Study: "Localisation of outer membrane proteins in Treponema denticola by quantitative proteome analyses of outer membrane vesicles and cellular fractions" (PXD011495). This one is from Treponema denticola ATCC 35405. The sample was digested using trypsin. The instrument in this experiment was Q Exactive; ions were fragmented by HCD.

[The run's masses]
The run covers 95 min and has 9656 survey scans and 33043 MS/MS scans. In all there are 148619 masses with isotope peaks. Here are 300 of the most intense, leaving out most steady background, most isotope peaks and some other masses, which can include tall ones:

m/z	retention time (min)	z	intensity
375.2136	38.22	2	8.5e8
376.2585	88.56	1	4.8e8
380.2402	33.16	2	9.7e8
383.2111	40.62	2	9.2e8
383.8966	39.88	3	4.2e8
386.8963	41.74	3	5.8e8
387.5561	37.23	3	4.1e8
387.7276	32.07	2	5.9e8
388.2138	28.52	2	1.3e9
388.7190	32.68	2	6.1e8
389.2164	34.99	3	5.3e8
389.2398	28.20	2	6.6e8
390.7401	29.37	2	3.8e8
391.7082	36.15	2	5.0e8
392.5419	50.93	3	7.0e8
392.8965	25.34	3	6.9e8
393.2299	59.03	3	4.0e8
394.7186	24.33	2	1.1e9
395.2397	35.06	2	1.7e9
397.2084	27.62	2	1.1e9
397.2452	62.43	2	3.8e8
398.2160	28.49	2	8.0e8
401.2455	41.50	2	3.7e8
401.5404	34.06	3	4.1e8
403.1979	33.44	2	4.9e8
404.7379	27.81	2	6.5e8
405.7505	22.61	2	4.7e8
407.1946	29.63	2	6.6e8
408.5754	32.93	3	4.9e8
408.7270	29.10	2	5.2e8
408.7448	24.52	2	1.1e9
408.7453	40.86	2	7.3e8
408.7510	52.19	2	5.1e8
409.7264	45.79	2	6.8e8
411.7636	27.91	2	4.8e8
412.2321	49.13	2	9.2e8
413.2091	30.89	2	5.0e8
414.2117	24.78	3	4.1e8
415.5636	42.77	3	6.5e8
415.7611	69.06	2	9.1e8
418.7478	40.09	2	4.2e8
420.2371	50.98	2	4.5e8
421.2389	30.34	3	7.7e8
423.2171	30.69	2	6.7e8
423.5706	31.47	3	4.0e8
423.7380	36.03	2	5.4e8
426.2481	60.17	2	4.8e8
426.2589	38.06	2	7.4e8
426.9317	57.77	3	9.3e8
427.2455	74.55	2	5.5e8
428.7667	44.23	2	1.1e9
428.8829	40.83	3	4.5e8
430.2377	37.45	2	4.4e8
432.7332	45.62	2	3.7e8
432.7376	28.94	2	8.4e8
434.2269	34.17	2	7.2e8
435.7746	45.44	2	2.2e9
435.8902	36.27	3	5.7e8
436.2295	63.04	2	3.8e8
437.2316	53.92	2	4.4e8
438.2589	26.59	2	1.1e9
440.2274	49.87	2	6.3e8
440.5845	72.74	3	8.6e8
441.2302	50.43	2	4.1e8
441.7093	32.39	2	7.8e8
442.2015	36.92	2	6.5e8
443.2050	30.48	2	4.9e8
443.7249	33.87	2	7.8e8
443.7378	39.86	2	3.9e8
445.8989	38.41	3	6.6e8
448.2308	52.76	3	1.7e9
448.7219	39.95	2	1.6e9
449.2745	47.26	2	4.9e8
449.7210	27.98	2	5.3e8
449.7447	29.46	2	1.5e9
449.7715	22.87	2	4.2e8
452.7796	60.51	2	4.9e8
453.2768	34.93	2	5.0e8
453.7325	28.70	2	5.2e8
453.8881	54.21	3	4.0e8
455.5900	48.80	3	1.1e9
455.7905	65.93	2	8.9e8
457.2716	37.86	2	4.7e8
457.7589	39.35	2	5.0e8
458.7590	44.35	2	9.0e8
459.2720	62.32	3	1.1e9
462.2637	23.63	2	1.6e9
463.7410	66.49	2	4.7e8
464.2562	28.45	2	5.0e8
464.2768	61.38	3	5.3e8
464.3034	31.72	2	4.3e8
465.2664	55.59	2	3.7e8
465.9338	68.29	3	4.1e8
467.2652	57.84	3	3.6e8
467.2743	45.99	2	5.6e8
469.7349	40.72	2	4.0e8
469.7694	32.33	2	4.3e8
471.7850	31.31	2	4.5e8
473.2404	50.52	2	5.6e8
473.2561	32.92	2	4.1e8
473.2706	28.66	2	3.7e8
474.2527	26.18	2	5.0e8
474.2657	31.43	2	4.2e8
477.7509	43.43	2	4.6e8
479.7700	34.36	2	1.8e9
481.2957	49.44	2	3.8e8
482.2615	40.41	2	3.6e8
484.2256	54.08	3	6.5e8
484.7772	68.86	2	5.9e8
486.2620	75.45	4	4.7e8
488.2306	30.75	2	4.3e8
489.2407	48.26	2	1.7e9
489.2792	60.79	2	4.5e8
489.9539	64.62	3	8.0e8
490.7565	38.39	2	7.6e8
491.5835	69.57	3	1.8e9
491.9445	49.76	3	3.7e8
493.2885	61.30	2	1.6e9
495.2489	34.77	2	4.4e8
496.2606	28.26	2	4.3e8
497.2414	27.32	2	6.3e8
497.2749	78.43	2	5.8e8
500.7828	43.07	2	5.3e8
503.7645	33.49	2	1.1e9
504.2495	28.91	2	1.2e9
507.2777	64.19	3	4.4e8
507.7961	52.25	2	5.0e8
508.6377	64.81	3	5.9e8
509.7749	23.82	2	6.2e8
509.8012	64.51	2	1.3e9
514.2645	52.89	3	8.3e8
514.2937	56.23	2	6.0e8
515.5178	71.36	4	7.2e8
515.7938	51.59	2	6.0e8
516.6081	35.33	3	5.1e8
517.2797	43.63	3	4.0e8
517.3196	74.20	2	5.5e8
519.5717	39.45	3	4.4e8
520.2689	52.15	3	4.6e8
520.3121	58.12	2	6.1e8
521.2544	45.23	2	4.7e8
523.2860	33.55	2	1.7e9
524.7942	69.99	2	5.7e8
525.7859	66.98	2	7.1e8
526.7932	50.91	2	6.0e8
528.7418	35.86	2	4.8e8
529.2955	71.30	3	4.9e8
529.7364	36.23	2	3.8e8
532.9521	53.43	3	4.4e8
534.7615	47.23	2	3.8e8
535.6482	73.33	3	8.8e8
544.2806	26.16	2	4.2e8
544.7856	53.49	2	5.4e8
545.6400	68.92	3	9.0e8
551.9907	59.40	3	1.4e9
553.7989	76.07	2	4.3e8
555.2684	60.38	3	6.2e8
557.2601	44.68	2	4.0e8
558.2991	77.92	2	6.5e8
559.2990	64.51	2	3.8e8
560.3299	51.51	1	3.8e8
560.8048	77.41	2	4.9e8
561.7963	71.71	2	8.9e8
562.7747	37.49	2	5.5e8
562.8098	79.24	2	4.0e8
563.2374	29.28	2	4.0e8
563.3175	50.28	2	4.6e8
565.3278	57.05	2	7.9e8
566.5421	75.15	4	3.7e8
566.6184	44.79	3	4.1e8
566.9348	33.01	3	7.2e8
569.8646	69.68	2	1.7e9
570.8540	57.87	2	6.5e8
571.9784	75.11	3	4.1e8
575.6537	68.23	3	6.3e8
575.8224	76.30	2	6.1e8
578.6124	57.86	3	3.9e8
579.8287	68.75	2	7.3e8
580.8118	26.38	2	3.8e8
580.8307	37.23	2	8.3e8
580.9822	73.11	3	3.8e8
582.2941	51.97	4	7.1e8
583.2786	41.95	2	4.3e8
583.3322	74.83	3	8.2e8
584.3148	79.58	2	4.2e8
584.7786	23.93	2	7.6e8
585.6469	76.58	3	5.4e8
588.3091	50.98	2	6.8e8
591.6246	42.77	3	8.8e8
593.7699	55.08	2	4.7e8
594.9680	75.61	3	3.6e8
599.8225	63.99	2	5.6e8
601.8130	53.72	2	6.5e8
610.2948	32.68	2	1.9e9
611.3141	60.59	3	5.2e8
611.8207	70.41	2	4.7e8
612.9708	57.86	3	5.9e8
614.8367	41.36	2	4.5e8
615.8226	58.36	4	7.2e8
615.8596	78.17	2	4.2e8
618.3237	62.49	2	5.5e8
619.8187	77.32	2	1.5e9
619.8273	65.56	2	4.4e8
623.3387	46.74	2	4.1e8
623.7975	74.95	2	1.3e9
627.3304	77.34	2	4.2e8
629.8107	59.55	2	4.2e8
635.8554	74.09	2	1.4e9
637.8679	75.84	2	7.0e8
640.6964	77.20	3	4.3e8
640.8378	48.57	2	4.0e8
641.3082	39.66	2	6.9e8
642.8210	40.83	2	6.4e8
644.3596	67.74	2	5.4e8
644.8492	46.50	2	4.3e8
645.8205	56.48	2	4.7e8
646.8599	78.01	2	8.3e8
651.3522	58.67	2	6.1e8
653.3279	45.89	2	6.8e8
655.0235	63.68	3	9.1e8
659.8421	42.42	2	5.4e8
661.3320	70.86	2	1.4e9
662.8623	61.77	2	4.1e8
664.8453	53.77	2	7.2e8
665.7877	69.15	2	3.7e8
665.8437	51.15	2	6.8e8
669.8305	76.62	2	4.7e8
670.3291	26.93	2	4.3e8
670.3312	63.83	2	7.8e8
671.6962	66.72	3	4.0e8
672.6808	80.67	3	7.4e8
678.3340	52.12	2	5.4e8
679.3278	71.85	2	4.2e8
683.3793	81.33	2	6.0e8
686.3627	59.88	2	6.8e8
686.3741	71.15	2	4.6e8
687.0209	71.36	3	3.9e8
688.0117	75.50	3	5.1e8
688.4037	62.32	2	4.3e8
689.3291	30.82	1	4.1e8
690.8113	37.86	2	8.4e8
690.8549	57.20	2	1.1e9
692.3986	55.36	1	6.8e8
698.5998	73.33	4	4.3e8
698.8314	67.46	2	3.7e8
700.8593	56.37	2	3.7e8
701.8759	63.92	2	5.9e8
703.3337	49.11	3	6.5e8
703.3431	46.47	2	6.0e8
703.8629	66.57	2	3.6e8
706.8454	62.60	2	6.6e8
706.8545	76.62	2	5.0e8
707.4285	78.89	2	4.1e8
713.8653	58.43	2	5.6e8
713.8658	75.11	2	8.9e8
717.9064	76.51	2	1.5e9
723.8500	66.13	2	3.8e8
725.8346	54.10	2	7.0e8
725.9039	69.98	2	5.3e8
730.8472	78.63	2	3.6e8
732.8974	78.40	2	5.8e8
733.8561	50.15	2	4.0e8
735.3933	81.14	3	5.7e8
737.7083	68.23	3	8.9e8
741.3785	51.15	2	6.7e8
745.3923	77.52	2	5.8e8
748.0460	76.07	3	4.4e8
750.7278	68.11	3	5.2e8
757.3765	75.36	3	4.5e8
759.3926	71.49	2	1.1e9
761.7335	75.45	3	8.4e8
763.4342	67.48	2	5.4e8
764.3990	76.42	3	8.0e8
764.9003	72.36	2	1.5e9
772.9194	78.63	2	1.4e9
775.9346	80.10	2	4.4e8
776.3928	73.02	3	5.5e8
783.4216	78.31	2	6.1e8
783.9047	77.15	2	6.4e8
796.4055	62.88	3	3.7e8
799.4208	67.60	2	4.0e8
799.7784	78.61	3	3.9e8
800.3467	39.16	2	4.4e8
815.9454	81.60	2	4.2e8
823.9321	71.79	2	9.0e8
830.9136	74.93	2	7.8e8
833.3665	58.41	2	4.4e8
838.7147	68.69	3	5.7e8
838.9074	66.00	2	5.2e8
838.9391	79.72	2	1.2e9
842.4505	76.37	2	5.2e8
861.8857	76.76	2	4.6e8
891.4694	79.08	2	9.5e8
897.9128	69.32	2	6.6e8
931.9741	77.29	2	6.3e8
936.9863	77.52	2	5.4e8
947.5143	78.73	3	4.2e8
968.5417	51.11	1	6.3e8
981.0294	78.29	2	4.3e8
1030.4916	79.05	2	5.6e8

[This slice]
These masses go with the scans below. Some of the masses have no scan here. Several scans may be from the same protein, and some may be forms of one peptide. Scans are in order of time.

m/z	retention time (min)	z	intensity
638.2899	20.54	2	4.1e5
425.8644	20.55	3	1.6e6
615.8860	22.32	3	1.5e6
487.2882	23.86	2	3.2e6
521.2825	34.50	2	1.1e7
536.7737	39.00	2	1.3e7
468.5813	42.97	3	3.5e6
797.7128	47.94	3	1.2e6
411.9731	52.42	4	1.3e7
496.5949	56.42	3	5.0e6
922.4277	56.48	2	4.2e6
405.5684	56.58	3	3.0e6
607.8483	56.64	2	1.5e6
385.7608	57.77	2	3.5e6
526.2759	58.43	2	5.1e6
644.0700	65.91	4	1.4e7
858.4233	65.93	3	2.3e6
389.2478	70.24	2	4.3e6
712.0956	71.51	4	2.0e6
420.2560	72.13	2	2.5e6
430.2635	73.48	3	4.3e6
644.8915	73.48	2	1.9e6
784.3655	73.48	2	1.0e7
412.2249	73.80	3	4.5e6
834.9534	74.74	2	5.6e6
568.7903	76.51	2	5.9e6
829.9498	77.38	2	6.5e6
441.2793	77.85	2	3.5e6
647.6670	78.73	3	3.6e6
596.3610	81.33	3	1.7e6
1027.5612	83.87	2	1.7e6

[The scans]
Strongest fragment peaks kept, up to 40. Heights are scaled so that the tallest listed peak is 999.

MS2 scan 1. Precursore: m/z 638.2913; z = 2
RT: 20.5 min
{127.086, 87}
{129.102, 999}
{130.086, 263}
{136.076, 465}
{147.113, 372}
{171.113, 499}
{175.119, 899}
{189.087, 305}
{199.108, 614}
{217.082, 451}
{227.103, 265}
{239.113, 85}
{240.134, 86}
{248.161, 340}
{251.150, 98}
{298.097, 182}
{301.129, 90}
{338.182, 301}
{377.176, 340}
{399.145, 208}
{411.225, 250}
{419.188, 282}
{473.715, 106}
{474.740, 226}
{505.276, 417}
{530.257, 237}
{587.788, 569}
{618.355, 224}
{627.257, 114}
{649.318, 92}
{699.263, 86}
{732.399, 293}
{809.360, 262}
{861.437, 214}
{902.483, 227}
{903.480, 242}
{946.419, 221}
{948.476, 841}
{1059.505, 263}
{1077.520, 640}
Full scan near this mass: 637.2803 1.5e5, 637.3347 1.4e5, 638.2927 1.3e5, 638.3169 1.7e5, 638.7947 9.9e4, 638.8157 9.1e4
Peaks accounted for: y1-H2O (129.102), imm(Y) (136.076), b2 (217.082), y1 (147.113), y2 (248.161), a2 (189.087), y1-NH3 (130.086), y8 (1059.505), y6 (809.360), y3 (411.225), y8²⁺ (530.257), y7 (946.419), internal HC[+57.0215]T (399.145), b5 (627.257), y7²⁺ (473.715)
Call: SEIHC[+57.0215]THYTK
Posterior probability: 99%
Probable co-eluting peptide: TPESENIKSDR/2 at m/z 638.32, with y1 (175.119), b2 (199.108), y3 (377.176), y4 (505.276), y5 (618.355), y6 (732.399), y8 (948.476), y9 (1077.520)

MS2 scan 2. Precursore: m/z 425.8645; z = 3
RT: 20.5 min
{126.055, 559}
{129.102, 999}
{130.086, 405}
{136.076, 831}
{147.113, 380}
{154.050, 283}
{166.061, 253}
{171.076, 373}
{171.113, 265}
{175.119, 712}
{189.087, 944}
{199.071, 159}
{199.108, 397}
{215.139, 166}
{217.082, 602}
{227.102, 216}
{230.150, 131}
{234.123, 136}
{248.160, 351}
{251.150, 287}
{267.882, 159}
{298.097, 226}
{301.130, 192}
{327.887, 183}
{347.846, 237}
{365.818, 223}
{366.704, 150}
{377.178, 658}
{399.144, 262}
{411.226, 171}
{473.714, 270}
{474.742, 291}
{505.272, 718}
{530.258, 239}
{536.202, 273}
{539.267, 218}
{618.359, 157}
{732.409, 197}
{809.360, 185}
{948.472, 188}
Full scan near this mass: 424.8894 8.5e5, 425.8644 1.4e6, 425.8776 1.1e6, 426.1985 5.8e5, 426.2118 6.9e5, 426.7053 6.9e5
The same neutral mass as scan 1, at another charge and at about the same time. Shared peaks include scan 1's b2, y1, y2, y3, y6, y7²⁺ and y8²⁺.
Peaks accounted for: y1-H2O (129.102), a2 (189.087), imm(Y) (136.076), b2 (217.082), y1-NH3 (130.086), y1 (147.113), y2 (248.160), internal HC[+57.0215]TH (536.202), y7²⁺ (473.714), internal HC[+57.0215]T (399.144), y8²⁺ (530.258), y6 (809.360), y3 (411.226), b2-H2O (199.071), y2-H2O (230.150)
Call: SEIHC[+57.0215]THYTK
Posterior probability: 99%
Probable co-eluting peptide: TPESENIKSDR/3 at m/z 425.88, with y1 (175.119), b2 (199.108), y3 (377.178), y4 (505.272), y5 (618.359), y8 (948.472)

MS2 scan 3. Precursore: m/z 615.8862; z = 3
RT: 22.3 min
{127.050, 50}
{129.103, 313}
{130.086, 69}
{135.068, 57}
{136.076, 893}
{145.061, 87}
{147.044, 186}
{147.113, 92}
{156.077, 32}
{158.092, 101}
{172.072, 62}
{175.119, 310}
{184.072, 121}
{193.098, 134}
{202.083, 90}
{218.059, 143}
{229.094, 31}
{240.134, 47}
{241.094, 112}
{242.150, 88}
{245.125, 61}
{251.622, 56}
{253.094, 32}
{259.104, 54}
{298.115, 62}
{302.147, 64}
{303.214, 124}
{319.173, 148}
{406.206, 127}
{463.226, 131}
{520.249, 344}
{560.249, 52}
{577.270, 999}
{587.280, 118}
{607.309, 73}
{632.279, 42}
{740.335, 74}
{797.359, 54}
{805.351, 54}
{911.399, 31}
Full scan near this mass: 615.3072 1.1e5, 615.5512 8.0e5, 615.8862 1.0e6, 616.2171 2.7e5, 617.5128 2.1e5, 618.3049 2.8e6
Peaks accounted for: -
Call: none found

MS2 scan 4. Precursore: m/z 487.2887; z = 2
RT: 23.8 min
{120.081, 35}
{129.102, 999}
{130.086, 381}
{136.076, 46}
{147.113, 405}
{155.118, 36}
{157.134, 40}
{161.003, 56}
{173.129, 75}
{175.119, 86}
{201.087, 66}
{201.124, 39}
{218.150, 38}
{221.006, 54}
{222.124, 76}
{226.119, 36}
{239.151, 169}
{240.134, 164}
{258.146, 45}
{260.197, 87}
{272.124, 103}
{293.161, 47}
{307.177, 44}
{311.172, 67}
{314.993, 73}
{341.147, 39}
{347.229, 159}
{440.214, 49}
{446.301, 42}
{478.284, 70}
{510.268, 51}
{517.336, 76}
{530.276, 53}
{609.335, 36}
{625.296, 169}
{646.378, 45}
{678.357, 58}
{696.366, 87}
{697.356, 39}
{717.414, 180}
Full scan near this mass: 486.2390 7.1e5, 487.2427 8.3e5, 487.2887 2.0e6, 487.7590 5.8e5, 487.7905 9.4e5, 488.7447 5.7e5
Peaks accounted for: y1-H2O (129.102), y1 (147.113), y1-NH3 (130.086), y7 (717.414), b2-H2O (239.151), b2-NH3 (240.134), y3 (347.229), internal AEA (272.124), b7-H2O (696.366), y2 (260.197), y5 (517.336), internal SI-CO (173.129), precursor-H2O²⁺ (478.284), b3-NH3 (311.172), internal AE (201.087), b5-H2O (510.268), b4-NH3 (440.214), y6 (646.378), internal AVS (258.146), y4 (446.301), b7-NH3 (697.356), internal SI (201.124), b6-H2O (609.335)
Call: QKAEAVSIK
Posterior probability: 99%

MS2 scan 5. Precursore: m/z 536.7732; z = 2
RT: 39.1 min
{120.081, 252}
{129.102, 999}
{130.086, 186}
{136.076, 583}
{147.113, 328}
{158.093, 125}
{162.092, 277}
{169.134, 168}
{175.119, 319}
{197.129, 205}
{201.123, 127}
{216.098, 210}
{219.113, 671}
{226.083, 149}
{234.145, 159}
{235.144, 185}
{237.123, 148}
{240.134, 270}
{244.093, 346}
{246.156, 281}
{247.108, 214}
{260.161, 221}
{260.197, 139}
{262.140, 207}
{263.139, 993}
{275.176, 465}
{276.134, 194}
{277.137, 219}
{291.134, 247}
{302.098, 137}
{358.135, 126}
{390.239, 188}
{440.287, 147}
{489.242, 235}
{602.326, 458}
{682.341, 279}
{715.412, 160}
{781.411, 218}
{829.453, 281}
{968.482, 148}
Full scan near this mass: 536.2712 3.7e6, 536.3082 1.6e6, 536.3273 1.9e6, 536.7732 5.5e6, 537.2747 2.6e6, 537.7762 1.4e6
Peaks accounted for: y5 (602.326), b2 (244.093), y1 (175.119), y7 (829.453), y2 (246.156), y4 (489.242), a2 (216.098), y6 (715.412), b2-H2O (226.083), b3 (358.135), y1-NH3 (158.093)
Call: NENILNEAR
Posterior probability: 99%

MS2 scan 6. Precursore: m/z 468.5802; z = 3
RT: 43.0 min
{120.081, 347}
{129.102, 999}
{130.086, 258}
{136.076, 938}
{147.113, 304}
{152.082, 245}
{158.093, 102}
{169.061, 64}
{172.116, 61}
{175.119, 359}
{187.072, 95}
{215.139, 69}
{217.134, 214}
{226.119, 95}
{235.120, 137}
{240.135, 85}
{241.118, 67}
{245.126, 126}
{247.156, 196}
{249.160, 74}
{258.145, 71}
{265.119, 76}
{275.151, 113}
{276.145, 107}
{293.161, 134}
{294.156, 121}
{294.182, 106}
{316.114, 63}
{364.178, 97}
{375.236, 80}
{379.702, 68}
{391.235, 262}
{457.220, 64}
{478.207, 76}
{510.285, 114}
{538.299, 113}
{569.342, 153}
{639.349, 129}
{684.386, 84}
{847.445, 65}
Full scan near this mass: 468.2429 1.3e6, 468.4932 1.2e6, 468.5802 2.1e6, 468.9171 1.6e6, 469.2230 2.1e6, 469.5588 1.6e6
Peaks accounted for: y1-H2O (129.102), imm(Y) (136.076), imm(F) (120.081), y1 (147.113), y3 (391.235), y1-NH3 (130.086), internal GVH (294.156), y4-H2O (510.285), y2 (294.182), b2-H2O (240.135), y6 (684.386), b2 (258.145), b2-NH3 (241.118), y7 (847.445), internal YGVH (457.220), internal EGE (316.114)
Call: KEGELYGVHPFK
Posterior probability: 90%

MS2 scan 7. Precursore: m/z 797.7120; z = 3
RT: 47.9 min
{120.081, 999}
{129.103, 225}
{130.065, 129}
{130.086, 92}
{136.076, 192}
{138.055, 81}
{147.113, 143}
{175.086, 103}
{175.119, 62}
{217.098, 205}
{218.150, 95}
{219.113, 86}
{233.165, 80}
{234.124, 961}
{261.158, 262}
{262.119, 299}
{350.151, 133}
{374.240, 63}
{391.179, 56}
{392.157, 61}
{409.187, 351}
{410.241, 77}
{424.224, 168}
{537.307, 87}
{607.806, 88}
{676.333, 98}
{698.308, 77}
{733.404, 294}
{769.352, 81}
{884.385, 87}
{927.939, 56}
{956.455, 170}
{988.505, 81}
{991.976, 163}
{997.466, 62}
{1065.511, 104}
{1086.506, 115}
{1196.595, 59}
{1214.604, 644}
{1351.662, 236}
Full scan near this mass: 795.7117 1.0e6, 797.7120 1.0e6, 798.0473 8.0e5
Peaks accounted for: imm(F) (120.081), a2 (234.124), y10 (1214.604), b3 (409.187), b2 (262.119), y11 (1351.662), y1-H2O (129.103), y17²⁺ (956.455), y18²⁺ (991.976), y1 (147.113), y19²⁺ (1065.511), y11²⁺ (676.333), y2 (218.150), y1-NH3 (130.086), y10²⁺ (607.806), internal FA (219.113), y8 (988.505), b3-NH3 (392.157), y10-H2O (1196.595), b3-H2O (391.179), y16²⁺ (927.939)
Call: NFFAGSESTVHPENREEELAK
Posterior probability: 90%

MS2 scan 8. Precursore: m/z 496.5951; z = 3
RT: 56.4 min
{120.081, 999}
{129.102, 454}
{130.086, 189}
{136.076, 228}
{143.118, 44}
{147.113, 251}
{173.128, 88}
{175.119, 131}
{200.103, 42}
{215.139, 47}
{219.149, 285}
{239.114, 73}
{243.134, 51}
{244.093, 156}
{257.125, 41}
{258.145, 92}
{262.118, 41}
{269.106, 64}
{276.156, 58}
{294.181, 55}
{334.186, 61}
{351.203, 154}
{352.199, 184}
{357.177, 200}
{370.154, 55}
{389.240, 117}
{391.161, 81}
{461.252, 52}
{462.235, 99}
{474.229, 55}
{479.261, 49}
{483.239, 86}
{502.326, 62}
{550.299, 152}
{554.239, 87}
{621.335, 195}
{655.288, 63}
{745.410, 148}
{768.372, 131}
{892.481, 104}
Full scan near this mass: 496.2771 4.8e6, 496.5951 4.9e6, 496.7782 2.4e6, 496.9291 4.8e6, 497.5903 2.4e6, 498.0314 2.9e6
Peaks accounted for: imm(F) (120.081), y1-H2O (129.102), y1 (147.113), internal DVAA (357.177), y6 (621.335), y1-NH3 (130.086), b3 (352.199), y3 (351.203), y5 (550.299), b7 (768.372), y4-NH3 (462.235), b4 (483.239), internal TH (239.114), internal HM (269.106), b3-H2O (334.186), internal THM (370.154), y2 (294.181), y4-H2O (461.252), y4 (479.261), b2 (215.139), internal AQ (200.103), internal AQG (257.125)
Call: ITHMLGDVAAQGFK
Posterior probability: 99%
Probable co-eluting peptide: VFNELLEK/2 at m/z 496.28, with y2 (276.156), y3 (389.240), y4 (502.326), y6 (745.410), y7 (892.481)

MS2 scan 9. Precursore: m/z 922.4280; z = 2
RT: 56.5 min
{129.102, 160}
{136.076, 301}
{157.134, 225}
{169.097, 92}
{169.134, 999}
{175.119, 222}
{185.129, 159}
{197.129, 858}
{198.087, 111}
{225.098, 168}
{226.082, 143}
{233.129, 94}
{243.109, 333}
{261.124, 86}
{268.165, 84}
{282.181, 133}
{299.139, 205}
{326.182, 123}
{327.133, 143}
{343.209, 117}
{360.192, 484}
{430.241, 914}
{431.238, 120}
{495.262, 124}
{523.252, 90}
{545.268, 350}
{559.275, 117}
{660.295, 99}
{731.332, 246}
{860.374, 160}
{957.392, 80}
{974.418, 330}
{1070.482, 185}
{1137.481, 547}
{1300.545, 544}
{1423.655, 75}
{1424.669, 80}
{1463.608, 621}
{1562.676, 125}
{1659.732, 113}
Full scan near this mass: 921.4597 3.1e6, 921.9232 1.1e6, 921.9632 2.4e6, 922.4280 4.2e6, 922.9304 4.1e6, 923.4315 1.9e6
Peaks accounted for: internal PV-CO (169.134), y4 (430.241), internal PV (197.129), y12 (1463.608), y10 (1137.481), y11 (1300.545), internal PVY (360.192), y5 (545.268), y9 (974.418), imm(Y) (136.076), y7 (731.332), a2 (157.134), y1 (175.119), internal YY-CO (299.139), y8 (860.374), b2 (185.129), internal YY (327.133), b3 (282.181), y13 (1562.676), y3-NH3 (326.182), y3 (343.209), y14 (1659.732), y6 (660.295), internal AP (169.097), internal PVYY (523.252), internal APV (268.165), y9-NH3 (957.392)
Call: IAPVYYYNEADDSPAR
Posterior probability: 99%

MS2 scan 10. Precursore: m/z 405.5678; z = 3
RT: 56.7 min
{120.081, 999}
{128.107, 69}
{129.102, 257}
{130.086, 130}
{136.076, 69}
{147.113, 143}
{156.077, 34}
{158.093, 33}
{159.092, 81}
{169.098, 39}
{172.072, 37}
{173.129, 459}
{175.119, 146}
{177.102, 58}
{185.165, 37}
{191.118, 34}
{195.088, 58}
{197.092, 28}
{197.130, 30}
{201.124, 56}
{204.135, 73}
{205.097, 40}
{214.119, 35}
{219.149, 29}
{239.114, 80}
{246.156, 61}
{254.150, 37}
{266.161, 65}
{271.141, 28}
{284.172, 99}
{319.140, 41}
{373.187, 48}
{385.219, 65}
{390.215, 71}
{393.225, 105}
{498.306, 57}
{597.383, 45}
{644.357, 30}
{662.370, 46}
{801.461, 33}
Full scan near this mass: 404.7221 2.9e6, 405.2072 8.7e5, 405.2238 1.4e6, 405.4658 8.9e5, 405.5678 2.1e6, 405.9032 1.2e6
Peaks accounted for: imm(F) (120.081), a2 (173.129), y1-H2O (129.102), y1 (147.113), y1-NH3 (130.086), y2 (284.172), internal TH (239.114), y2-H2O (266.161), y3 (385.219), internal GF-CO (177.102), y4 (498.306), b2 (201.124), internal NGF (319.140), internal GF (205.097), internal NG (172.072), internal VN (214.119), y7 (801.461), internal VNG (271.141)
Call: SIVNGFVLTHK
Posterior probability: 98%

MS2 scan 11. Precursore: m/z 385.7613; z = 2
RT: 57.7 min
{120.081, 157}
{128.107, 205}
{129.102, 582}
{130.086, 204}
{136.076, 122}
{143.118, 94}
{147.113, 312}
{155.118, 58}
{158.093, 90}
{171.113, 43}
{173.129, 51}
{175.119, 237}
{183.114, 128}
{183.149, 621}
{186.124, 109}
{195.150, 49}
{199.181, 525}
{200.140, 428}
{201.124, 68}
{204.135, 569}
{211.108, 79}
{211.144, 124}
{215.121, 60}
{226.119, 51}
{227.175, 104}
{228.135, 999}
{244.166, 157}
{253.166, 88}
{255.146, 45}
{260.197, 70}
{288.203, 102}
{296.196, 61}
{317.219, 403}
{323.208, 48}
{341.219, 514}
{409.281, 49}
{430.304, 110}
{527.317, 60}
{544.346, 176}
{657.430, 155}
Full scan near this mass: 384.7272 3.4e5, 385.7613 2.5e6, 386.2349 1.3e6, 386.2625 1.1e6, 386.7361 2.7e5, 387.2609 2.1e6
Peaks accounted for: y1-H2O (129.102), y2 (204.135), a2 (199.181), b3 (341.219), y3 (317.219), y1 (147.113), y1-NH3 (130.086), y5 (544.346), y6 (657.430), y4 (430.304), y2-H2O (186.124), b2 (227.175), y5-NH3 (527.317), b3-H2O (323.208)
Call: ILNLIGK
Posterior probability: 95%

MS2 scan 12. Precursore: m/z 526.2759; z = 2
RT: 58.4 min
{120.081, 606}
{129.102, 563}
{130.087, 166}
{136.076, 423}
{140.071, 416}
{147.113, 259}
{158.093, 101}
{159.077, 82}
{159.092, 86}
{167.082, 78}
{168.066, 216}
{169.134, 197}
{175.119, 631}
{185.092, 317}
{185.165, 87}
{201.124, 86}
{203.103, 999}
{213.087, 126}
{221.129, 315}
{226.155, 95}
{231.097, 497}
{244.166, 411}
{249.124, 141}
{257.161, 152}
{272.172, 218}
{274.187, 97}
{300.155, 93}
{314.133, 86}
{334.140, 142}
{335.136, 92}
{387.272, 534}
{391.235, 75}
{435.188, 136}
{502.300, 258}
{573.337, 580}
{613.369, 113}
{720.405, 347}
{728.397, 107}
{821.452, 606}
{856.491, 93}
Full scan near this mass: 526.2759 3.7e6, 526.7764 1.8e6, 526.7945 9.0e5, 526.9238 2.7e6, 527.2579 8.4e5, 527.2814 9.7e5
Peaks accounted for: a2 (203.103), y1 (175.119), imm(F) (120.081), y7 (821.452), y5 (573.337), y3 (387.272), b2 (231.097), y6 (720.405), internal TF-CO (221.129), y4 (502.300), y2-NH3 (257.161), internal FAD (334.140), internal TF (249.124), internal TFAD (435.188), b2-H2O (213.087), y1-NH3 (158.093), y2 (274.187), internal ADI (300.155), b3-H2O (314.133)
Call: TETFADIVR
Posterior probability: 99%

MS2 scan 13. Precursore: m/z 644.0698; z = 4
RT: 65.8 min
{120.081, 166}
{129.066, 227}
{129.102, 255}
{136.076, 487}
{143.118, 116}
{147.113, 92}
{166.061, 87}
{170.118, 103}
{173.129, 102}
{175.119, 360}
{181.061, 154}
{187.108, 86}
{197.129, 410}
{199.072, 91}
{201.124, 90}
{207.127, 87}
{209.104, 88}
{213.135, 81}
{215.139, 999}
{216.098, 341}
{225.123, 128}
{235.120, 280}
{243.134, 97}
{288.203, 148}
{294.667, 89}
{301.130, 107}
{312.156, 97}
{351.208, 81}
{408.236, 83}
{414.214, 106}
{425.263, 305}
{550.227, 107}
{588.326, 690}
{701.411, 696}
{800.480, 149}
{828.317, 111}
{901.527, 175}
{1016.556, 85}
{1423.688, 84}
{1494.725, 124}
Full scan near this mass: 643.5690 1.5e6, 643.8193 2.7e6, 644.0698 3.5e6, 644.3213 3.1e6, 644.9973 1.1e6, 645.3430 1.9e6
Peaks accounted for: a2 (215.139), y5 (701.411), y4 (588.326), imm(Y) (136.076), y1 (175.119), internal SQ (216.098), y3 (425.263), internal PH (235.120), y7 (901.527), y6 (800.480), y2 (288.203), b2-H2O (225.123), y12 (1494.725), internal YH (301.130), internal PHAED (550.227), internal IYH (414.214), internal IS-CO (173.129), b3-H2O (312.156), b2 (243.134), internal IS (201.124), y4²⁺ (294.667), internal HA (209.104), internal PH-CO (207.127), y8 (1016.556), y11 (1423.688), y3-NH3 (408.236), y3²⁺ (213.135), y5²⁺ (351.208)
Call: EISQTGLNPHAEDYDTVIYHLR with an M+2 precursor
Posterior probability: 98%

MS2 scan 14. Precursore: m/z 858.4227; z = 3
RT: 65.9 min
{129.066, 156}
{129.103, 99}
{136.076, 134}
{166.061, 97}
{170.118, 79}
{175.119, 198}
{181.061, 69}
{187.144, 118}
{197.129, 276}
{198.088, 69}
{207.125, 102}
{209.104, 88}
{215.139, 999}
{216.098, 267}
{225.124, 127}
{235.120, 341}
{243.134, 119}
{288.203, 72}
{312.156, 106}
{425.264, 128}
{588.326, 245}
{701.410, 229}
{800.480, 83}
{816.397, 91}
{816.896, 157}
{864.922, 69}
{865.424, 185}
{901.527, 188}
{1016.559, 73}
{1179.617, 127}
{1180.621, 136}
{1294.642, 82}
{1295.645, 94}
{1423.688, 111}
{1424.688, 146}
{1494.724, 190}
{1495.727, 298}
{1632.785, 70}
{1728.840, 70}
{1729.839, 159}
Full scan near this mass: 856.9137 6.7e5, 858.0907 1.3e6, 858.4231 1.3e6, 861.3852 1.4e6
Peaks accounted for: a2 (215.139), internal PH (235.120), y12 isotope (1495.727), internal SQ (216.098), y4 (588.326), y5 (701.410), y1 (175.119), y12 (1494.724), y7 (901.527), y14²⁺ isotope (865.424), y14 isotope (1729.839), y13²⁺ isotope (816.896), y11 isotope (1424.688), y9 isotope (1180.621), imm(Y) (136.076), y3 (425.264), y9 (1179.617), b2-H2O (225.124), b2 (243.134), y11 (1423.688), b3-H2O (312.156), internal PH-CO (207.125), y10 isotope (1295.645), y13²⁺ (816.397), internal HA (209.104), y6 (800.480), y10 (1294.642), y8 (1016.559), y2 (288.203), y14 (1728.840), internal SQ-H2O (198.088), y14²⁺ (864.922)
Call: EISQTGLNPHAEDYDTVIYHLR with an M+2 precursor
Posterior probability: 95%

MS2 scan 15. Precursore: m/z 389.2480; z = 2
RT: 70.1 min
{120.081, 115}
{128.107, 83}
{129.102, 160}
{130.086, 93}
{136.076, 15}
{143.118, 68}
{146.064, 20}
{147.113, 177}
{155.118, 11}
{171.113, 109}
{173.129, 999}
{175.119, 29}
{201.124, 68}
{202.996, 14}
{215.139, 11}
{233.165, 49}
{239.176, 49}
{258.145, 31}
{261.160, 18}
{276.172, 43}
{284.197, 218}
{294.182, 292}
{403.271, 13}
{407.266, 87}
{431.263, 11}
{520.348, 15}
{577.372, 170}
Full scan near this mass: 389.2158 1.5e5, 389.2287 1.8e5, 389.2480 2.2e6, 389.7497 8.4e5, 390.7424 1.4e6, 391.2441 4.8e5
Peaks accounted for: a2 (173.129), y2 (294.182), internal LGL (284.197), y1 (147.113), y5 (577.372), y1-H2O (129.102), imm(F) (120.081), internal LG (171.113), y1-NH3 (130.086), y3 (407.266), b2 (201.124), internal LG-CO (143.118), internal LF-CO (233.165), y2-H2O (276.172), b3 (258.145), internal LF (261.160), y4 (520.348), internal GLLF (431.263)
Call: SLGLLFK
Posterior probability: 99%

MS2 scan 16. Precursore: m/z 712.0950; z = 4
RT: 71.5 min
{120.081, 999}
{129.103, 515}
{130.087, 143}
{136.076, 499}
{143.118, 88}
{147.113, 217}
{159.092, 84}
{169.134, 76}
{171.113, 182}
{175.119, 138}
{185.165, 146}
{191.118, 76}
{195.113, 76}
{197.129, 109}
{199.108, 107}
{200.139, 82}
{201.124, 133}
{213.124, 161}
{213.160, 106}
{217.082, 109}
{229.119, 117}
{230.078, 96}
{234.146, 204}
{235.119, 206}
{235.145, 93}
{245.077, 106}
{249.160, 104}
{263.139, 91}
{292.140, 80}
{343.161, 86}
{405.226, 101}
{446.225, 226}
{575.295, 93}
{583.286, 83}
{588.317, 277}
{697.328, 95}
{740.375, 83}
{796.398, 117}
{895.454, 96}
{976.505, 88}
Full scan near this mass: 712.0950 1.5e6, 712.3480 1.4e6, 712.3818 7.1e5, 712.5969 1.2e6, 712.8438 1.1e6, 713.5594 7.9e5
Peaks accounted for: -
Call: no reliable match

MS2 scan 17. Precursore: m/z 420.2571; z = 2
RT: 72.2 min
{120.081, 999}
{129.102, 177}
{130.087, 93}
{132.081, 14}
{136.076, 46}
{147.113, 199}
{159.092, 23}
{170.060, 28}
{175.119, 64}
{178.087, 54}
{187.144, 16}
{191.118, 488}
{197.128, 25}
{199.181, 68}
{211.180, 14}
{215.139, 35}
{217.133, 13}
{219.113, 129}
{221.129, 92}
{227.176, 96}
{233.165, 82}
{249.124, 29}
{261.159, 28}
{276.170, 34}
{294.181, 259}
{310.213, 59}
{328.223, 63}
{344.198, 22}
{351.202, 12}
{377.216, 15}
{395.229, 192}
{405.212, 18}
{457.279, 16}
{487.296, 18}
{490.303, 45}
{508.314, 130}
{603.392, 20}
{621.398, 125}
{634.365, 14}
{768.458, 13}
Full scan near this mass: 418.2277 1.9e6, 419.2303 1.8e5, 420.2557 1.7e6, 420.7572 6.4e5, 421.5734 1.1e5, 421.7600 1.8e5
Peaks accounted for: imm(F) (120.081), a2 (191.118), y2 (294.181), y1 (147.113), y3 (395.229), y1-H2O (129.102), y4 (508.314), b2 (219.113), y5 (621.398), internal IL (227.176), y1-NH3 (130.087), internal TF-CO (221.129), internal FI-CO (233.165), internal IL-CO (199.181), internal ILT (328.223), internal ILT-H2O (310.213), y4-H2O (490.303), internal LT (215.139), y2-H2O (276.170), internal TF (249.124), internal FI (261.159), internal LT-H2O (197.128), y5-H2O (603.392), internal LT-CO (187.144), y3-H2O (377.216)
Call: AFILTFK
Posterior probability: 99%

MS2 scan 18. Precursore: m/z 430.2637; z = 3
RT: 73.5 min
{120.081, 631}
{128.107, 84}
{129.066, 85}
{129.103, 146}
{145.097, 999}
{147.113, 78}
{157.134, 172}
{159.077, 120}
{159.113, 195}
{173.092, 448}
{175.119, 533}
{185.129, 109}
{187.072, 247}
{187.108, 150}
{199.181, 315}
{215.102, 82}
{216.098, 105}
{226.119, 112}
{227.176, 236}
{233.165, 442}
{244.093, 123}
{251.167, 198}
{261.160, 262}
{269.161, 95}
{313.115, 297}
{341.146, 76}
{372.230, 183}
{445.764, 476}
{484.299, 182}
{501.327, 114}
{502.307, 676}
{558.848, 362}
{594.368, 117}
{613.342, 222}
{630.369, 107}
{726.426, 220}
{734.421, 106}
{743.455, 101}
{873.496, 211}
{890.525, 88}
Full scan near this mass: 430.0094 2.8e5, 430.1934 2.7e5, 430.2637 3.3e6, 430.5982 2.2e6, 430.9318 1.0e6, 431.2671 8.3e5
Peaks accounted for: a2 (145.097), y8²⁺ (502.307), imm(F) (120.081), y1 (175.119), y7²⁺ (445.764), b2 (173.092), internal LF-CO (233.165), y9²⁺ (558.848), internal IL-CO (199.181), internal LF (261.160), internal EG (187.072), internal IL (227.176), y5-NH3 (613.342), y6-NH3 (726.426), y7-NH3 (873.496), y4²⁺ (251.167), y6²⁺ (372.230), y4-NH3 (484.299), internal AI-CO (157.134), internal EG-CO (159.077), y10²⁺ (594.368), y4 (501.327), internal AI (185.129), y5 (630.369), y6 (743.455), y7 (890.525)
Call: TAILFLEGLRR
Posterior probability: 99%

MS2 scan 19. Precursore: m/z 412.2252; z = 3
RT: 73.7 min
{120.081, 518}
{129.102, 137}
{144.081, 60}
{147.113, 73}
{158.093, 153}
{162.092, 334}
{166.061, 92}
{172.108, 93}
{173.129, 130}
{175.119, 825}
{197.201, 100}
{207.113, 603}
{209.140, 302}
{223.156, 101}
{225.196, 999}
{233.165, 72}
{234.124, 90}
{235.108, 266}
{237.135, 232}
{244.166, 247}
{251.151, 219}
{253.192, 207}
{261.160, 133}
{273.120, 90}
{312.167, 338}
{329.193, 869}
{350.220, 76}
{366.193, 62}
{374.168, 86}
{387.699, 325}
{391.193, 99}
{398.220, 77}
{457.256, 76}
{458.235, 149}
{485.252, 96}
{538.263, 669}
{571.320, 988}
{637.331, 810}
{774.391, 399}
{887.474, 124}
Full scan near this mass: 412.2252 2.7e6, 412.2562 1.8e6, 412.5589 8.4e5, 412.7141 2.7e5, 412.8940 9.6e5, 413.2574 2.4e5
Peaks accounted for: y1 (175.119), y5 (637.331), y4 (538.263), imm(F) (120.081), y6 (774.391), y6²⁺ (387.699), y1-NH3 (158.093), a2 (173.129), y7 (887.474), y3 (391.193), internal SFLH (485.252), y2-NH3 (273.120), y3-NH3 (374.168), internal FLH (398.220), internal LHV (350.220)
Call: ISFLHVFTDR
Posterior probability: 99%

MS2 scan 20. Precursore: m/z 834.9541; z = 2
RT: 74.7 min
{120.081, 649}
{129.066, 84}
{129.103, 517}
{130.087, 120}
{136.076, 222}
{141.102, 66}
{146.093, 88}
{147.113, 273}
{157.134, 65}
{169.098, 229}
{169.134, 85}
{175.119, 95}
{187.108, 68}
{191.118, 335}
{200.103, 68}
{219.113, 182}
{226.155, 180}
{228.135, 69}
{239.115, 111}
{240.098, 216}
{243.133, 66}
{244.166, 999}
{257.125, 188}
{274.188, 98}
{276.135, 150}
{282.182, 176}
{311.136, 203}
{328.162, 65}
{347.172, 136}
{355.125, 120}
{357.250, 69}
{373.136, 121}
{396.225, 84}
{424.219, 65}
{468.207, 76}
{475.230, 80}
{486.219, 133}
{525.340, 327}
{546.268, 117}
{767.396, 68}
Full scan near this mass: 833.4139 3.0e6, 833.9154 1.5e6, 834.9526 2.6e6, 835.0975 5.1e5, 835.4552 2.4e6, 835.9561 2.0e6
Peaks accounted for: y2 (244.166), imm(F) (120.081), y1-H2O (129.103), a2 (191.118), y5 (525.340), y1 (147.113), internal PA (169.098), internal QQ (257.125), b2 (219.113), y2-H2O (226.155), internal LPA (282.182), internal FQ (276.135), b3 (347.172), internal IEEN (486.219), internal EEN (373.136), y1-NH3 (130.087), internal EEN-H2O (355.125), b5 (546.268), internal NLPA (396.225), b4 (475.230), y3 (357.250), internal NL (228.135), internal QA (200.103), internal PA-CO (141.102), internal IE (243.133), internal QQA (328.162)
Call: AFQQAIEENLPAIPK
Posterior probability: 99%

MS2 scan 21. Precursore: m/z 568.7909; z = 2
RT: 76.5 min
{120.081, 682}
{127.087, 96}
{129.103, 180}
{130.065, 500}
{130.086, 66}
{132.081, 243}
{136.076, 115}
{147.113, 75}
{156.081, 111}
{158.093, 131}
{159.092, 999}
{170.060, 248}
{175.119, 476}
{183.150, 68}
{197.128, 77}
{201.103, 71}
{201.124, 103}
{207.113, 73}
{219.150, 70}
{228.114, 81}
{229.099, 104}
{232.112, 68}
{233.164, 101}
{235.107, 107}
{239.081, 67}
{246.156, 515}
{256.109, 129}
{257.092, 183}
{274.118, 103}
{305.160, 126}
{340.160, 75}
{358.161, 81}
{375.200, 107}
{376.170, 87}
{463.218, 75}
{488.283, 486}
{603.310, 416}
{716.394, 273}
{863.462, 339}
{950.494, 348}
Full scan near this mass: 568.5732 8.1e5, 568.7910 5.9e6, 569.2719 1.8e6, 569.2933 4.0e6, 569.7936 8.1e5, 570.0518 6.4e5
Peaks accounted for: imm(W) (159.092), imm(F) (120.081), y2 (246.156), y4 (488.283), y1 (175.119), y5 (603.310), y8 (950.494), y7 (863.462), y6 (716.394), y1-NH3 (158.093), b2-H2O (256.109), internal SF (235.107), y3 (375.200), b2 (274.118), internal DIE (358.161), internal SFID (463.218), internal SF-CO (207.113)
Call: WSFIDIEAR
Posterior probability: 99%

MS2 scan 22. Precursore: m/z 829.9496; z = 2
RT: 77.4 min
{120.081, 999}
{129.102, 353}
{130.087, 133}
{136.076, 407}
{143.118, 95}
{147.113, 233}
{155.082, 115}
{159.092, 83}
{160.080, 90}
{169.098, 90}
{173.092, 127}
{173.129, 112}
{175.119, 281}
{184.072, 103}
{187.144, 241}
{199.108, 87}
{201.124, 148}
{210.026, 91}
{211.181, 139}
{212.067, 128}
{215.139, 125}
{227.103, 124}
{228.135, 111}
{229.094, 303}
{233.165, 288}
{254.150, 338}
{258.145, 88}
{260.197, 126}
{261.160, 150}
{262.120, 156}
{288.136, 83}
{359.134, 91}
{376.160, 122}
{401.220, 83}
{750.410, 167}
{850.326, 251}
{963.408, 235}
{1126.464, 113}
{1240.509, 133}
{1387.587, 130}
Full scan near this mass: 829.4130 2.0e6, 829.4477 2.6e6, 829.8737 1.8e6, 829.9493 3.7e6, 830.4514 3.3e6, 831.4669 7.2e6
Peaks accounted for: imm(F) (120.081), y1-H2O (129.102), b2 (229.094), y1 (147.113), y1-NH3 (130.087), b2-NH3 (212.067), b3 (376.160), b3-NH3 (359.134), y2-H2O (258.145)
Call: NNFQALLNNLQIEK
Posterior probability: 60%

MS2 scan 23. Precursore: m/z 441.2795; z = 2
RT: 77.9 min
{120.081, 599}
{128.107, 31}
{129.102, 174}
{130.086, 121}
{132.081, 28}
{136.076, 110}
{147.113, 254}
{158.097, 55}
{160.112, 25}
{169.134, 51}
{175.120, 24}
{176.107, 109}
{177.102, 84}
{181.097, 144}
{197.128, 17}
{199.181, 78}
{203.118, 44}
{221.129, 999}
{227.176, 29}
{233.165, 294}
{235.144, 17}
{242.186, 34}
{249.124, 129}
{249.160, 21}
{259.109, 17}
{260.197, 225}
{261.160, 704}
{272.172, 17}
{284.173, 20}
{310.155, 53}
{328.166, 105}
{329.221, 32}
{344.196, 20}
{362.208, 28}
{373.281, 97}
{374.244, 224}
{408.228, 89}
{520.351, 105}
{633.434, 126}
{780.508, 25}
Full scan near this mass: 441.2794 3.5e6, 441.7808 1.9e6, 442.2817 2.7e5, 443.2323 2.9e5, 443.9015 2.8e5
Peaks accounted for: a2 (221.129), internal FL (261.160), imm(F) (120.081), internal FL-CO (233.165), y1 (147.113), y2 (260.197), internal LFL (374.244), y1-H2O (129.102), b2 (249.124), y5 (633.434), y1-NH3 (130.086), y4 (520.351), y3 (373.281), internal FLF (408.228), internal LI-CO (199.181), y2-H2O (242.186), internal LI (227.176), b3 (362.208), y6 (780.508), b3-H2O (344.196)
Call: TFLFLIK
Posterior probability: 99%

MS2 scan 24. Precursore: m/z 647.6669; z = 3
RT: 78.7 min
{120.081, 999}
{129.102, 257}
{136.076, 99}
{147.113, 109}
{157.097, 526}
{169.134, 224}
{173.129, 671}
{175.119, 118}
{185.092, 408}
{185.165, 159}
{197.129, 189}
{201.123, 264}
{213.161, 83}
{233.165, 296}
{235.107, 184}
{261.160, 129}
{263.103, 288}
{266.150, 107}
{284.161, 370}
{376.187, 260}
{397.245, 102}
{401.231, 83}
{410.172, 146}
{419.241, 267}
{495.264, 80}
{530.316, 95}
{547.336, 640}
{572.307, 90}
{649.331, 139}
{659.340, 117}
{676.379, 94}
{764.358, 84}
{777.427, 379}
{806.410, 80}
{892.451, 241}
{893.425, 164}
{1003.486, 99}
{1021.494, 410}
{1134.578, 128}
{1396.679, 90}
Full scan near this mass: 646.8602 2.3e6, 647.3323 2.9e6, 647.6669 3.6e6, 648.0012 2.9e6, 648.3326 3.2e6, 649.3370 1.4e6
Peaks accounted for: -
Call: unassigned

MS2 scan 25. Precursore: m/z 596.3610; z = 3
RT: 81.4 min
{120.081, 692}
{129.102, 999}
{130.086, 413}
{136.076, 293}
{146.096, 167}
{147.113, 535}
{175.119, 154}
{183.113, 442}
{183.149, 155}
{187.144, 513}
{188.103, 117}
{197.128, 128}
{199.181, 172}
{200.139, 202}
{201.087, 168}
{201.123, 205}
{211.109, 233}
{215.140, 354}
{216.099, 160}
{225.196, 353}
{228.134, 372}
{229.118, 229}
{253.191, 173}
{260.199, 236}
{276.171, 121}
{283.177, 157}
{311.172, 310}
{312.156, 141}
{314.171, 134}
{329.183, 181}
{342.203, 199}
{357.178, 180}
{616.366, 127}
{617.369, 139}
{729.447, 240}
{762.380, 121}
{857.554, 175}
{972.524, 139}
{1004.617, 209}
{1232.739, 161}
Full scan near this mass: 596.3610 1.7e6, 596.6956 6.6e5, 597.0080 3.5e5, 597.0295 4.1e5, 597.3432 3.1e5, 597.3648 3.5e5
Peaks accounted for: y1-H2O (129.102), imm(F) (120.081), y1 (147.113), y3²⁺ (187.144), y1-NH3 (130.086), b2 (228.134), internal TL (215.140), b3-H2O (311.172), y6 (729.447), y2 (260.199), b2-NH3 (211.109), internal ID (229.118), y8 (1004.617), internal ID-CO (201.123), a2 (200.139), internal LID (342.203), b3 (329.183), internal LEN (357.178), y7 (857.554), y10 (1232.739), internal NT (216.099), b3-NH3 (312.156), internal TL-H2O (197.128), y5 (616.366), internal FK (276.171), internal NT-CO (188.103)
Call: LNTLIDLFKLENLLK
Posterior probability: 99%

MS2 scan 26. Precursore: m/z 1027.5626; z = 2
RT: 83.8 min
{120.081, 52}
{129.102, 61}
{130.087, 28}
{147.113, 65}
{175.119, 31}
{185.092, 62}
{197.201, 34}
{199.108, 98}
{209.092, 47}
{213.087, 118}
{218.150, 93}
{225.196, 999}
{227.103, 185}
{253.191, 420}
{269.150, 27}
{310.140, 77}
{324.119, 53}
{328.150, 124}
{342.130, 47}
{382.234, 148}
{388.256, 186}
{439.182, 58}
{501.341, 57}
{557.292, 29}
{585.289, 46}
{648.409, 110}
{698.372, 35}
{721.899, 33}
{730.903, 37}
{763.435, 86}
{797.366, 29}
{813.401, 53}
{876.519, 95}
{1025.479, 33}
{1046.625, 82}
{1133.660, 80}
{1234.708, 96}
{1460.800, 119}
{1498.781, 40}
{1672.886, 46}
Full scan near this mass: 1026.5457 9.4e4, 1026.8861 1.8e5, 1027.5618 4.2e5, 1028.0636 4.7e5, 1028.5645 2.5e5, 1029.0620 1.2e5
Peaks accounted for: -
Call: unidentified

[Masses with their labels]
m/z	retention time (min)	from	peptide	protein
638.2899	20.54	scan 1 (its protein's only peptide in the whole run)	SEIHC[+57.0215]THYTK	DUF5714 domain-containing protein (Q73JD7) (rests on one peptide)
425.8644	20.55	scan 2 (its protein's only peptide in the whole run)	SEIHC[+57.0215]THYTK	DUF5714 domain-containing protein (Q73JD7) (rests on one peptide)
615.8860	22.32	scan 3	not assigned	-
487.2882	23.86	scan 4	QKAEAVSIK	Uncharacterized protein (Q73MP9)
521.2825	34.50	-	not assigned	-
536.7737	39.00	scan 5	NENILNEAR	Uncharacterized protein (Q73N56)
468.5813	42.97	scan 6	KEGELYGVHPFK	Zinc metalloprotease (Q73K79)
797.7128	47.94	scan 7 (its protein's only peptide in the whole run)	NFFAGSESTVHPENREEELAK	Membrane protein, putative (Q73K42) (rests on one peptide)
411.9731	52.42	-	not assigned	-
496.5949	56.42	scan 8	ITHMLGDVAAQGFK	Zinc metalloprotease (Q73K79)
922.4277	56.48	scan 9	IAPVYYYNEADDSPAR	Zinc metalloprotease (Q73K79)
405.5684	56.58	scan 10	SIVNGFVLTHK	Zinc metalloprotease (Q73K79)
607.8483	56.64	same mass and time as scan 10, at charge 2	SIVNGFVLTHK	Zinc metalloprotease (Q73K79)
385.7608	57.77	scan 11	ILNLIGK	Uncharacterized protein (Q73MP9)
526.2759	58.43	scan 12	TETFADIVR	Zinc metalloprotease (Q73K79)
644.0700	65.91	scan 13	EISQTGLNPHAEDYDTVIYHLR with an M+2 precursor	Uncharacterized protein (Q73N56)
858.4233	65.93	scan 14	EISQTGLNPHAEDYDTVIYHLR with an M+2 precursor	Uncharacterized protein (Q73N56)
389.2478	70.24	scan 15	SLGLLFK	Zinc metalloprotease (Q73K79)
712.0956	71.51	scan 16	not assigned	-
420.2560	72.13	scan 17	AFILTFK	Zinc metalloprotease (Q73K79)
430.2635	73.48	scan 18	TAILFLEGLRR	Uncharacterized protein (Q73N56)
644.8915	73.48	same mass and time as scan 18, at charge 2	TAILFLEGLRR	Uncharacterized protein (Q73N56)
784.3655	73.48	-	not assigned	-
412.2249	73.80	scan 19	ISFLHVFTDR	Uncharacterized protein (Q73MP9)
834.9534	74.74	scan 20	AFQQAIEENLPAIPK	Zinc metalloprotease (Q73K79)
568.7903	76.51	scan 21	WSFIDIEAR	Uncharacterized protein (Q73N56)
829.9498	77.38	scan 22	NNFQALLNNLQIEK (uncertain)	Uncharacterized protein (Q73MP9), if the peptide is right
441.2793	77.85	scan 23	TFLFLIK	Uncharacterized protein (Q73MP9)
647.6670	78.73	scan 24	not assigned	-
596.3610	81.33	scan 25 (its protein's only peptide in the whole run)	LNTLIDLFKLENLLK	ABC transporter, ATP-binding protein (Q73JC4) (rests on one peptide)
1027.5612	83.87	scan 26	not assigned	-

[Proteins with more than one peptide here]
- Scans 4, 11, 19 and 23: 4 peptides of Uncharacterized protein (TDE_1459, Q73MP9). These scans cover residues 5-13, 128-134, 202-211 and 231-237 of its 311 residues. Scan 22 may belong here too.
- Scans 5, 13, 14, 18 and 21: 4 peptides of Uncharacterized protein (TDE_1300, Q73N56). These scans cover residues 77-85, 151-159, 172-193 and 222-232 of its 269 residues.
- Scans 6, 8, 9, 10, 12, 15, 17 and 20: 8 peptides of Zinc metalloprotease (TDE_2341, Q73K79). These scans cover residues 72-98, 135-150, 168-176, 315-339 and 353-366 of its 450 residues.